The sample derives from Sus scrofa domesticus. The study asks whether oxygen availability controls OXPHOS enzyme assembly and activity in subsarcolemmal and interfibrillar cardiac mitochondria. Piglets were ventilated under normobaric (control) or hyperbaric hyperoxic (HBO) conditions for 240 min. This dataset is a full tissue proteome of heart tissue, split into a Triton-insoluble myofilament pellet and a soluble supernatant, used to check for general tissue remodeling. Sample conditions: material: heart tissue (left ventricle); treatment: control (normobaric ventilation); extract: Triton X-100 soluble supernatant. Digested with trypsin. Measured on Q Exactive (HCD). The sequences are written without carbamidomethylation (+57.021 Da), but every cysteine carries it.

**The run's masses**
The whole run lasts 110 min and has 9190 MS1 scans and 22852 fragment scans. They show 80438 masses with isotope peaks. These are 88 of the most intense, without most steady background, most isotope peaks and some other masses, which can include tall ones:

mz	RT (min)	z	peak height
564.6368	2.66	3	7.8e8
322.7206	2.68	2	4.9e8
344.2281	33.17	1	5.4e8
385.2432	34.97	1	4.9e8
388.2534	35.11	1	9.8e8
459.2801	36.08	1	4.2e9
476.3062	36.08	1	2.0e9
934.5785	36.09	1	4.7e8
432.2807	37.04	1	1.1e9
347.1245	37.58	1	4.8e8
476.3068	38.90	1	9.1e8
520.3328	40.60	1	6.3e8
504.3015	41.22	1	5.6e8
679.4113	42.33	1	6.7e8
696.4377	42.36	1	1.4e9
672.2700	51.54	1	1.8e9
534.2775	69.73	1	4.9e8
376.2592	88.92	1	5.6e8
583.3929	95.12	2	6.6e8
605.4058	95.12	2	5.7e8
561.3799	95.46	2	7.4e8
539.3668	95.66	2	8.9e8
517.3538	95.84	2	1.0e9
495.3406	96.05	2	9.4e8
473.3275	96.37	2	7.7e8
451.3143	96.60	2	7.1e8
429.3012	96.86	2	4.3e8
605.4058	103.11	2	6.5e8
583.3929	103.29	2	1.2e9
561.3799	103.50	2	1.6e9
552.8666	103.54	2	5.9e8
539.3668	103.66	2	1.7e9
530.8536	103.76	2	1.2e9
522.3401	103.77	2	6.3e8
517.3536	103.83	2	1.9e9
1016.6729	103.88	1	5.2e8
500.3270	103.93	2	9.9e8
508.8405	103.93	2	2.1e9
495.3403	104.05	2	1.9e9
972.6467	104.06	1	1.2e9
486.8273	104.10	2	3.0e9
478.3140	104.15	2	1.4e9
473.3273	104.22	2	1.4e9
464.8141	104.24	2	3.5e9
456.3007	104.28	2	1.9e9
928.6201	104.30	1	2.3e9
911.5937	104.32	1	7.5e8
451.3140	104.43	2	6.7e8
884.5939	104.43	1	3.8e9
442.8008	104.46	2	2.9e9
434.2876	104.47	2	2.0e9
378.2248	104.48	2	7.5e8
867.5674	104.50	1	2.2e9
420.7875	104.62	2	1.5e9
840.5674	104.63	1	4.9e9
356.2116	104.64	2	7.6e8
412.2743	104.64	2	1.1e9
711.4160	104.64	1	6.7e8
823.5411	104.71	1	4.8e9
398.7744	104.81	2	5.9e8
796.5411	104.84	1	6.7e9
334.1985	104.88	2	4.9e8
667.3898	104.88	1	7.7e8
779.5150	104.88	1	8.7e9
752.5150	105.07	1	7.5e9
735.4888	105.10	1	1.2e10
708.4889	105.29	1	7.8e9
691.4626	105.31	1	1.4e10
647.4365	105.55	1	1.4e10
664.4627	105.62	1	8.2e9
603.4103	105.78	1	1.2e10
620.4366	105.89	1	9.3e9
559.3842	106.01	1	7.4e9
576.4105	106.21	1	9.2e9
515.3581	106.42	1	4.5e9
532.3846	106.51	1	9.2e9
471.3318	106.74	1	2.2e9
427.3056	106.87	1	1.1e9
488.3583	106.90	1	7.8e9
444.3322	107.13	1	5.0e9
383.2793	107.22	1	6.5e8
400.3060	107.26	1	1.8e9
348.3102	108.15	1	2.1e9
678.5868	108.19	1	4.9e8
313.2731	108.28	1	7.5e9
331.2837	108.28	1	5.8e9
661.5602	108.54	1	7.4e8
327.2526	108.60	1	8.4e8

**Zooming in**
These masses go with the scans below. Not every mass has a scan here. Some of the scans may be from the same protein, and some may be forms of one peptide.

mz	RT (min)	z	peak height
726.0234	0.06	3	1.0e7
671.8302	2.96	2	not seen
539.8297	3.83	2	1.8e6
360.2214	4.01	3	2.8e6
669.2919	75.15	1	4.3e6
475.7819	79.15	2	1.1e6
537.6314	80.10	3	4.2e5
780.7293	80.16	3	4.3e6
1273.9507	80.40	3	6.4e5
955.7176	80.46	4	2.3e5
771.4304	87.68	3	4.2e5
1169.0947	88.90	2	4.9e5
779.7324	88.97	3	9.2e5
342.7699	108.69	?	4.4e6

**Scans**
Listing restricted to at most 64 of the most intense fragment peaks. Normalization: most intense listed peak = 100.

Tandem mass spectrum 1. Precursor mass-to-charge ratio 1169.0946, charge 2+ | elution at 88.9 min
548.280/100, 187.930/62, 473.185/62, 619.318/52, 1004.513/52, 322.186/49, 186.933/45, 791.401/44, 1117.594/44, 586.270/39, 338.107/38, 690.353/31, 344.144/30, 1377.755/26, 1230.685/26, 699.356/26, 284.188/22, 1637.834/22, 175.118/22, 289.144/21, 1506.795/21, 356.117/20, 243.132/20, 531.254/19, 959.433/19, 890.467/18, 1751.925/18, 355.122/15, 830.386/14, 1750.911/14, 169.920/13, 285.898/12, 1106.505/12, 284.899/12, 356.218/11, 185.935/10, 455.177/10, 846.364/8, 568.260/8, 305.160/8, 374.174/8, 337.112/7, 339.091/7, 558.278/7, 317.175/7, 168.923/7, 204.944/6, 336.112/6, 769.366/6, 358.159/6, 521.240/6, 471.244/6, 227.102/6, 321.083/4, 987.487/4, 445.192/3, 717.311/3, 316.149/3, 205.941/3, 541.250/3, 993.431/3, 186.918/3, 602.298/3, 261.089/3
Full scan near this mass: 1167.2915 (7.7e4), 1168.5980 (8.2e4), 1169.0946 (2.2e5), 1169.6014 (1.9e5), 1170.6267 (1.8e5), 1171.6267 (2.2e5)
Top candidate: DDIEILMEFLLNVTAAPEFR as its M+1 isotope
Chance of being right: 0.99
Annotated peaks:
548.280,y4
473.185,b4
619.318,y5
1004.513,y9
322.186,y2
791.401,y7
1117.594,y10
586.270,b5
690.353,y6
344.144,b3
1377.755,y12
1230.685,y11
699.356,b6
1637.834,y14
175.118,y1
1506.795,y13
243.132,internal IE
531.254,y4-NH3
959.433,b8
890.467,y8
1751.925,y15 13C
830.386,b7
1750.911,y15
1106.505,b9
356.218,internal IEI
455.177,b4-H2O
568.260,b5-H2O
305.160,y2-NH3
374.174,internal LME
558.278,a5
358.159,internal DIE
521.240,internal LMEF
471.244,internal DIEI
227.102,internal PE
987.487,y9-NH3
445.192,a4
316.149,a3
602.298,y5-NH3
261.089,internal ME

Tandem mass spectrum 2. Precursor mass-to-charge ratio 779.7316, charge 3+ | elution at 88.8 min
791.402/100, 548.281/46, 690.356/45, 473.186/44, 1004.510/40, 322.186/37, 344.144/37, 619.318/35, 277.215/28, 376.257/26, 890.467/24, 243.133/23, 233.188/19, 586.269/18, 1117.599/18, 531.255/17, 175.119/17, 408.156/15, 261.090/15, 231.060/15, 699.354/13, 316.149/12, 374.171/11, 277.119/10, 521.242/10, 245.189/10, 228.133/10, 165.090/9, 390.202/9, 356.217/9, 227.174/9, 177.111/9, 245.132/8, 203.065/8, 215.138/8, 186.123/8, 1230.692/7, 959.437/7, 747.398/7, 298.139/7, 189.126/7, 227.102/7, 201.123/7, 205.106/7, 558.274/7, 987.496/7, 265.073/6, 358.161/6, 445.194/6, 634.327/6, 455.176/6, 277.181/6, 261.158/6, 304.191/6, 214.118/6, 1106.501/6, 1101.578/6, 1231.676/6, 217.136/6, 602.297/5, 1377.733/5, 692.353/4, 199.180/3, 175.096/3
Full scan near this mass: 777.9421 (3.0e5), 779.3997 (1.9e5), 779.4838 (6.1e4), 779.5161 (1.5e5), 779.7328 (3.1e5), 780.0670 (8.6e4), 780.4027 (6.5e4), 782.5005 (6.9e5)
Top candidate: DDIEILMEFLLNVTAAPEFR as its M+1 isotope
Chance of being right: 0.99
Annotated peaks:
791.402,y7
548.281,y4
690.356,y6
473.186,b4
1004.510,y9
322.186,y2
344.144,b3
619.318,y5
890.467,y8
243.133,internal IE
586.269,b5
1117.599,y10
531.255,y4-NH3
175.119,y1
408.156,internal MEF
261.090,internal ME
231.060,b2
699.354,b6
316.149,a3
374.171,internal LME
277.119,internal EF
521.242,internal LMEF
228.133,internal LN
390.202,internal EFL
356.217,internal IEI
227.174,internal IL
245.132,internal LM
203.065,a2
215.138,internal IE-CO
186.123,internal NV-CO
1230.692,y11
959.437,b8
298.139,internal APE
227.102,internal PE
201.123,internal VT
558.274,a5
987.496,y9-NH3
358.161,internal DIE
445.194,a4
455.176,b4-H2O
261.158,internal FL
214.118,internal NV
1106.501,b9
217.136,internal LM-CO
602.297,y5-NH3
1377.733,y12
199.180,internal IL-CO

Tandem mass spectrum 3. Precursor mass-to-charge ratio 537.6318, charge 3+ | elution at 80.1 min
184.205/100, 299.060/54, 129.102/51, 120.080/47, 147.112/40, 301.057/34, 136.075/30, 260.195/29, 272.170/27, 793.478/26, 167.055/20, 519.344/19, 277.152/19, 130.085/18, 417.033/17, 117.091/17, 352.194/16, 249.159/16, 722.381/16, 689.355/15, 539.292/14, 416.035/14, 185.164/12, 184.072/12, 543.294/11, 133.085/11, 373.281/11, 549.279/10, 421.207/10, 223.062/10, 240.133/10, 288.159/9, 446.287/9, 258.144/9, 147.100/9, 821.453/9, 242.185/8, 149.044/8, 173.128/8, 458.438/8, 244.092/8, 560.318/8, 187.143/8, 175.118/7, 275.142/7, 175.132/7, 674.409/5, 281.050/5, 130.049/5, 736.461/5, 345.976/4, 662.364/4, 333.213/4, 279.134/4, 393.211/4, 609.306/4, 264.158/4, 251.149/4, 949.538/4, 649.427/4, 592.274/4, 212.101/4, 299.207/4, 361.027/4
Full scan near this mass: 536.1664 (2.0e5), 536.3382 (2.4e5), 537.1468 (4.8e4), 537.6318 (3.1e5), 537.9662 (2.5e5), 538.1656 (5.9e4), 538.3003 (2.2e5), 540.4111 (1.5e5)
Top candidate: KLGFNEEGSLYILK
Chance of being right: 0.99
Annotated peaks:
129.102,y1-H2O
120.080,imm(F)
147.112,y1
136.075,imm(Y)
260.195,y2
793.478,y7
130.085,y1-NH3
689.355,b6
543.294,b5-NH3
373.281,y3
421.207,internal GSLY
240.133,internal GSL-H2O
258.144,internal GSL
242.185,b2
560.318,b5
187.143,y3^2+
736.461,y6
649.427,y5
299.207,b3

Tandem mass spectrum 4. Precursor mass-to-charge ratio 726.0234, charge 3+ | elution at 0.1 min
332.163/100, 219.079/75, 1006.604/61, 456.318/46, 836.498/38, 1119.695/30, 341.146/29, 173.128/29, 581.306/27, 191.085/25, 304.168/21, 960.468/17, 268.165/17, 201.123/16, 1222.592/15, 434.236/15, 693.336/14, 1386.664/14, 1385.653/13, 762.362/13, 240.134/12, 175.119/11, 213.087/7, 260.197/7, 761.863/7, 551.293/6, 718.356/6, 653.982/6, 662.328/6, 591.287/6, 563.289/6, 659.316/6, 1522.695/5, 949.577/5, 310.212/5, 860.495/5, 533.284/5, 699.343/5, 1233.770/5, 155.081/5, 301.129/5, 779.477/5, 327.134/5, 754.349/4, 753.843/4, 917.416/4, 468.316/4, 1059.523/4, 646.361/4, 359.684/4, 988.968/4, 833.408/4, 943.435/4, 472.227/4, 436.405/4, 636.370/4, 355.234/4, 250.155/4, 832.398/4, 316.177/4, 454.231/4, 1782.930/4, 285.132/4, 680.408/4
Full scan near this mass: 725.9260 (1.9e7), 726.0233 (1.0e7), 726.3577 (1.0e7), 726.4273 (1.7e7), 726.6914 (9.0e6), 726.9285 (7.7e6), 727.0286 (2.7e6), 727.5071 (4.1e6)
Top candidate: VTPDQLHYYVQNHFTSAR
Chance of being right: 0.99
Annotated peaks:
341.146,internal PDQ
173.128,a2
581.306,y5
960.468,y8
201.123,b2
1222.592,y10
434.236,y4
693.336,y11^2+
1386.664,y11 13C
1385.653,y11
762.362,y12^2+ 13C
175.119,y1
761.863,y12^2+
718.356,y6
591.287,internal PDQLH
563.289,y5-H2O
659.316,y16^3+
1522.695,y12
754.349,internal PDQLHY
1059.523,y9
359.684,y6^2+
833.408,y7 13C
943.435,y8-NH3
472.227,y8-NH3^2+
832.398,y7
454.231,internal PDQL

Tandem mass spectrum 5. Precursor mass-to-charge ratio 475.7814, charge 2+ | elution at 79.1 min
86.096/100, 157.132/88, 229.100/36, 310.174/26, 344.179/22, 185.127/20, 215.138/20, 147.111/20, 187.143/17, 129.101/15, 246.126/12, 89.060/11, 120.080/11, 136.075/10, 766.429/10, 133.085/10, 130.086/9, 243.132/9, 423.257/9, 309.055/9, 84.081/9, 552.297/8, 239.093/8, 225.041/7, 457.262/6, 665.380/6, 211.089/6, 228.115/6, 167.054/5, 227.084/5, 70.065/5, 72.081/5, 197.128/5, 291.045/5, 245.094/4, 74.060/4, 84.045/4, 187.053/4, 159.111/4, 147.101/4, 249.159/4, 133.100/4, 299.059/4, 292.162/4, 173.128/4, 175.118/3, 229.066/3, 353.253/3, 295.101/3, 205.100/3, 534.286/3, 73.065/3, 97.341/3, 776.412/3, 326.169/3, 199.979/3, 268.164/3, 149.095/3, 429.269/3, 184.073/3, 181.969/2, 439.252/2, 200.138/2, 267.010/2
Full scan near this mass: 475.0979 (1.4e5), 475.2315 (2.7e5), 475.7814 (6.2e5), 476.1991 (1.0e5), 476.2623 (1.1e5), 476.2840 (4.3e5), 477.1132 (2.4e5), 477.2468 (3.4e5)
Top candidate: ALTLEIYK
Chance of being right: 0.99
Annotated peaks:
86.096,imm(L/I)
157.132,a2
310.174,y2
344.179,internal TLE
185.127,b2
215.138,internal LT
147.111,y1
187.143,internal LT-CO
129.101,y1-H2O
136.075,imm(Y)
766.429,y6
130.086,y1-NH3
243.132,internal LE
423.257,y3
84.081,imm(K-NH3)
552.297,y4
457.262,internal LTLE
665.380,y5
197.128,internal LT-H2O
74.060,imm(T)
84.045,imm(E-H2O)
292.162,y2-H2O
534.286,y4-H2O
326.169,internal TLE-H2O
268.164,b3-H2O

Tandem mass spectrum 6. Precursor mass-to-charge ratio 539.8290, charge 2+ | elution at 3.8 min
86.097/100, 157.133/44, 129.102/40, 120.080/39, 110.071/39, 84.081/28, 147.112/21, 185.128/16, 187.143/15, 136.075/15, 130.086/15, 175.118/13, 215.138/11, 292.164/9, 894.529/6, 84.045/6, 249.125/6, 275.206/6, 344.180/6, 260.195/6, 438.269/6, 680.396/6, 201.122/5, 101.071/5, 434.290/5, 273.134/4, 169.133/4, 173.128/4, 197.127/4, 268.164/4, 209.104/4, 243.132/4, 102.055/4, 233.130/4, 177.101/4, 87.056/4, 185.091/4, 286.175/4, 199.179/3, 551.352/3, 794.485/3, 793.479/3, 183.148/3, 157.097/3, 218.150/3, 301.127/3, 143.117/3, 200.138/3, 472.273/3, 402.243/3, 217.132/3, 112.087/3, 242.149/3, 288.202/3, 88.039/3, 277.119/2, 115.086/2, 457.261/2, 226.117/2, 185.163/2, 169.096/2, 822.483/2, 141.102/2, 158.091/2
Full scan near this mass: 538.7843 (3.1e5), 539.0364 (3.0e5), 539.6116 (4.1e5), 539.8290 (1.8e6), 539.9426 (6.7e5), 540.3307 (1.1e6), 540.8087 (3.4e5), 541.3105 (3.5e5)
Relative to scan 5, the neutral mass is about 128.10 Da heavier. The peaks in common include that scan's b2 and y1. Moved by the same mass: scan 5's y2 to 438.269 (y3 here), y3 to 551.352 (y4 here), y4 to 680.396 (y5 here), y5 to 793.479 (y6 here), y6 to 894.529 (y7 here).
Top candidate: ALTLEIYKK
Chance of being right: 0.99
Annotated peaks:
86.097,imm(L/I)
157.133,a2
129.102,y1-H2O
84.081,imm(K-NH3)
147.112,y1
185.128,b2
187.143,internal LT-CO
136.075,imm(Y)
130.086,y1-NH3
215.138,internal LT
292.164,internal YK
894.529,y7
84.045,imm(E-H2O)
275.206,y2
344.180,internal TLE
438.269,y3
680.396,y5
197.127,internal LT-H2O
268.164,b3-H2O
243.132,internal LE
102.055,imm(E)
286.175,b3
551.352,y4
794.485,y6 13C
793.479,y6
457.261,internal LTLE

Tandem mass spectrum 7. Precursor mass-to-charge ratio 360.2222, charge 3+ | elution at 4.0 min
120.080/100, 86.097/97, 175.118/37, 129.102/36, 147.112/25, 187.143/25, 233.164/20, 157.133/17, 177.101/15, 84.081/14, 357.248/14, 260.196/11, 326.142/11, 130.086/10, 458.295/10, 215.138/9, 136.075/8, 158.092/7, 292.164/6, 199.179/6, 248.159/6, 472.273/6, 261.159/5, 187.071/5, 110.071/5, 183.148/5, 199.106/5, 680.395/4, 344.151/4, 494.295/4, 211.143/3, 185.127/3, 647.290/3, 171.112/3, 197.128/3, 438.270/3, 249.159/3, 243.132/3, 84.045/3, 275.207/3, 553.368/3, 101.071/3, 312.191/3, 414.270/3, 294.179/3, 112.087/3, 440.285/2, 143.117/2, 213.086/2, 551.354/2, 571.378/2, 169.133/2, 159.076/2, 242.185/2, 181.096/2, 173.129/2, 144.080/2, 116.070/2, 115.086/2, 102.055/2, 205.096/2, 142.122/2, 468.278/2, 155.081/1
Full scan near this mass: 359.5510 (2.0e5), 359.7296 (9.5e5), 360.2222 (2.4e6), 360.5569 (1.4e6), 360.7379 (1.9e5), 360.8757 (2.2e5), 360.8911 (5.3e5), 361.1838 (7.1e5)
Same neutral mass as scan 6, in a different charge state and at about the same time. The peaks in common include that scan's b2, y1, y2, y3, y4 and y5.
Top candidate: ALTLEIYKK
Chance of being right: 0.99
Annotated peaks:
86.097,imm(L/I)
129.102,y1-H2O
147.112,y1
157.133,a2
84.081,imm(K-NH3)
130.086,y1-NH3
136.075,imm(Y)
680.395,y5
185.127,b2
438.270,y3
84.045,imm(E-H2O)
275.207,y2
551.354,y4
102.055,imm(E)

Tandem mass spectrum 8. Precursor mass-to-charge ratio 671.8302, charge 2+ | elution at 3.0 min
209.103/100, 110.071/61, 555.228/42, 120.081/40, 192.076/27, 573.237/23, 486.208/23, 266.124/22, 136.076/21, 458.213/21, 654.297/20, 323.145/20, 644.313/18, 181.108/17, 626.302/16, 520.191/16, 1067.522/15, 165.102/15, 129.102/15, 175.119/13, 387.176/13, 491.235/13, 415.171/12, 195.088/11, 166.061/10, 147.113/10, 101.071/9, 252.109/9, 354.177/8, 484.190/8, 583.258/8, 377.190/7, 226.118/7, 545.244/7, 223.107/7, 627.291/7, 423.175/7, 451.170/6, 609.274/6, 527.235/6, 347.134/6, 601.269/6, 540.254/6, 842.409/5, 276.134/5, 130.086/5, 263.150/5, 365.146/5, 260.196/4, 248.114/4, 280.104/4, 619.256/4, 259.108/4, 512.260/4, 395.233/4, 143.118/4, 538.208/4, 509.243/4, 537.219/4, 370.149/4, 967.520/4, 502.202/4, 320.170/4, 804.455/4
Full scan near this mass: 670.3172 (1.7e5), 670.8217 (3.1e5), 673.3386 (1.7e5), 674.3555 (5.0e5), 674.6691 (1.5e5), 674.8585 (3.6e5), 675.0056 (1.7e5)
Top candidate: FQPQQFQYTR
Chance of being right: 0.90
Annotated peaks:
120.081,imm(F)
136.076,imm(Y)
1067.522,y8
175.119,y1
101.071,imm(Q)
842.409,y6
276.134,b2
259.108,b2-NH3

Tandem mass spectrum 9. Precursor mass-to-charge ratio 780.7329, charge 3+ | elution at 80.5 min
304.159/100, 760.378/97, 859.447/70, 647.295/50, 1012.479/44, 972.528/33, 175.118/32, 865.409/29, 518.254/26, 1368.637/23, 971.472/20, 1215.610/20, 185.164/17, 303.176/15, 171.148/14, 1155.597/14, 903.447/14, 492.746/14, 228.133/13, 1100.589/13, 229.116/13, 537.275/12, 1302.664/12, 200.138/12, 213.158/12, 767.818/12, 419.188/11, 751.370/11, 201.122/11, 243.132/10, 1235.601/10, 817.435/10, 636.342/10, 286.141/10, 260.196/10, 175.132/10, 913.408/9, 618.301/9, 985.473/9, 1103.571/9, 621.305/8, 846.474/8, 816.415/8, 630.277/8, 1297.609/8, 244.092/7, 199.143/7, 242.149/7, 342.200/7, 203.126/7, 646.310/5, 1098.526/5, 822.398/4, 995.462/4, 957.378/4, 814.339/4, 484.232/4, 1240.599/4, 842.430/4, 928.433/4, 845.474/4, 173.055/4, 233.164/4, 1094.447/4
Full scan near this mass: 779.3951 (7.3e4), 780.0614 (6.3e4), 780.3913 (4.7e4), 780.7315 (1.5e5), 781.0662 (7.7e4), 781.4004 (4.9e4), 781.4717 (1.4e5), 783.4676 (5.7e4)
Top candidate: VVNSHVDNFLDGALVLEVDER
Chance of being right: 0.99
Annotated peaks:
304.159,y2
760.378,y6
859.447,y7
647.295,y5
1012.479,b9
972.528,y8
175.118,y1
865.409,b8
518.254,y4
1368.637,b13
1215.610,y11
185.164,internal LV-CO
171.148,a2
903.447,b17-NH3^2+
1100.589,y10
229.116,internal LD
537.275,b5
213.158,internal LV
419.188,y3
751.370,b7
201.122,internal LD-CO
243.132,internal LE
636.342,b6
1297.609,b12
244.092,internal DGA
199.143,b2
242.149,internal GAL
342.200,internal VLE
173.055,internal DG

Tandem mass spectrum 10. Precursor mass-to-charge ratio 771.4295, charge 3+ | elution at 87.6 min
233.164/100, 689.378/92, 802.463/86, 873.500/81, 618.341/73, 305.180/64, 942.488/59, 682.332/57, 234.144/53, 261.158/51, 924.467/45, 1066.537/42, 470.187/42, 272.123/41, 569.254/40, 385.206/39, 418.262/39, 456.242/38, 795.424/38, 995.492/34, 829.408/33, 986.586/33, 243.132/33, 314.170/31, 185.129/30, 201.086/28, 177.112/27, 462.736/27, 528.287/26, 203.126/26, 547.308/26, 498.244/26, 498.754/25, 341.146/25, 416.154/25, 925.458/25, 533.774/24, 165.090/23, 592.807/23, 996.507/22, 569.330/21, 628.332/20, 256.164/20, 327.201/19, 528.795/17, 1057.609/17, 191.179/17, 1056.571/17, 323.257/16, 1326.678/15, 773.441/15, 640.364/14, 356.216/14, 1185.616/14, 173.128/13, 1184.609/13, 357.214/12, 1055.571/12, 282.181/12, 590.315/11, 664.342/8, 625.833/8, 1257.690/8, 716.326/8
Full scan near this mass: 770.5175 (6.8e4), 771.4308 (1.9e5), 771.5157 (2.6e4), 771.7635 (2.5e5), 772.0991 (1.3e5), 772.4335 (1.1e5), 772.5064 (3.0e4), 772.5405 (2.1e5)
Top candidate: IFPDQEVLLEAALALAAEIASK
Chance of being right: 0.99
Annotated peaks:
233.164,a2
689.378,y7
802.463,y8
873.500,y9
618.341,y6
305.180,y3
942.488,b8
682.332,internal PDQEVL
234.144,y2
261.158,b2
924.467,b8-H2O
470.187,internal PDQE
272.123,internal EAA
569.254,internal PDQEV
385.206,internal LEAA
418.262,y4
829.408,b7
986.586,y10
243.132,internal LE
314.170,internal LEA
185.129,internal AL
201.086,internal EA
547.308,y5
341.146,internal PDQ
925.458,b8-NH3
256.164,internal AAL
327.201,internal AALA
1057.609,y11
1326.678,b12
356.216,internal LLE
1185.616,b10 13C
1184.609,b10
1055.571,b9
1257.690,y13

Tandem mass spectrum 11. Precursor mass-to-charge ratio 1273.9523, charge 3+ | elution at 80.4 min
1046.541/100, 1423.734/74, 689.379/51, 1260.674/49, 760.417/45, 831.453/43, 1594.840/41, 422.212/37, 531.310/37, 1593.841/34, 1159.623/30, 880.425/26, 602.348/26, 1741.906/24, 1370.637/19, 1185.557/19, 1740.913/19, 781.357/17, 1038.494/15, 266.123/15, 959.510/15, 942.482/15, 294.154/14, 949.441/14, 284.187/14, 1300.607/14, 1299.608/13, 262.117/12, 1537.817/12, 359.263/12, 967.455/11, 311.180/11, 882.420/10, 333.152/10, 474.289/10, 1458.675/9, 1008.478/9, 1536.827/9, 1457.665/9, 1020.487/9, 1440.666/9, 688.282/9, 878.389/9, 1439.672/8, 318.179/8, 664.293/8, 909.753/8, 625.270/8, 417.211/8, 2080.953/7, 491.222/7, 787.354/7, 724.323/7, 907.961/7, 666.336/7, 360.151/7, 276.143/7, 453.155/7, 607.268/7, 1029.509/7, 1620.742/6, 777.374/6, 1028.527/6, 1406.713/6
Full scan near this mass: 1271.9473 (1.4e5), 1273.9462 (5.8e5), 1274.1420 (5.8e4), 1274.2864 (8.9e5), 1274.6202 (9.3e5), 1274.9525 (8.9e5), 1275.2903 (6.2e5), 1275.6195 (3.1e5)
Top candidate: GVHQPFDVSAFNASYSDSGLFGIYTISQAASAGDVIK
Chance of being right: 0.99
Annotated peaks:
1046.541,y11
1423.734,y14
689.379,y7
1260.674,y13
760.417,y8
831.453,y9
1594.840,y16 13C
422.212,b4
531.310,y5
1593.841,y16
1159.623,y12
880.425,b8
602.348,y6
1741.906,y17 13C
1370.637,b13
1185.557,b11
1740.913,y17
781.357,b7
1038.494,b10
266.123,internal HQ
959.510,y10
942.482,y10-NH3
294.154,b3
949.441,b9-H2O
1300.607,b12 13C
1299.608,b12
262.117,internal FN
1537.817,y15 13C
359.263,y3
967.455,b9
333.152,internal AFN
474.289,y4
1458.675,b14 13C
1536.827,y15
1457.665,b14
1020.487,b10-H2O
1440.666,b14-H2O 13C
1439.672,b14-H2O
318.179,internal GLF
666.336,b6
360.151,internal PFD
276.143,b3-H2O
1029.509,y11-NH3
1620.742,b15
1028.527,y11-H2O
1406.713,y14-NH3

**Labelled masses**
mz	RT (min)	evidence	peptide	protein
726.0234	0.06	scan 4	VTPDQLHYYVQNHFTSAR	Cytochrome b-c1 complex subunit 2, mitochondrial (A0A480ZC83)
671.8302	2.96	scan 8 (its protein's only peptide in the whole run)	FQPQQFQYTR	PHYH (rests on one peptide)
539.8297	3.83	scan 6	ALTLEIYKK	CKM
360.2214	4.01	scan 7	ALTLEIYKK	CKM
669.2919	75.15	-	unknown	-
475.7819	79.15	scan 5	ALTLEIYK	CKM
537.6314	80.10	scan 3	KLGFNEEGSLYILK	Calsequestrin (A0A8D0UHZ0)
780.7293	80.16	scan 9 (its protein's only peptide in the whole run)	VVNSHVDNFLDGALVLEVDER	SLC8A1 (rests on one peptide)
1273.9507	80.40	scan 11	GVHQPFDVSAFNASYSDSGLFGIYTISQAASAGDVIK	Cytochrome b-c1 complex subunit 2, mitochondrial (A0A480ZC83)
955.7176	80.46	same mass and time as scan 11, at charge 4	GVHQPFDVSAFNASYSDSGLFGIYTISQAASAGDVIK	Cytochrome b-c1 complex subunit 2, mitochondrial (A0A480ZC83)
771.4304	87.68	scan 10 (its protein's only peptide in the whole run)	IFPDQEVLLEAALALAAEIASK	Delta(3,5)-Delta(2,4)-dienoyl-CoA isomerase, mitochondrial (A0A8D1XL17) (rests on one peptide)
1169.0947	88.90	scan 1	DDIEILMEFLLNVTAAPEFR as its M+1 isotope	Cytochrome b-c1 complex subunit 2, mitochondrial (A0A480ZC83)
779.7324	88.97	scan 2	DDIEILMEFLLNVTAAPEFR as its M+1 isotope	Cytochrome b-c1 complex subunit 2, mitochondrial (A0A480ZC83)
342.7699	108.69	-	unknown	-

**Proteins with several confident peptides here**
- Scans 1, 2, 4 and 11: 3 peptides of Cytochrome b-c1 complex subunit 2, mitochondrial (A0A480ZC83). These scans cover residues 131-150, 203-220 and 319-355 of its 456 residues.
- Scans 5, 6 and 7: 2 peptides of Creatine kinase M-type (CKM, Q5XLD3). These scans cover residues 33-41 of its 381 residues.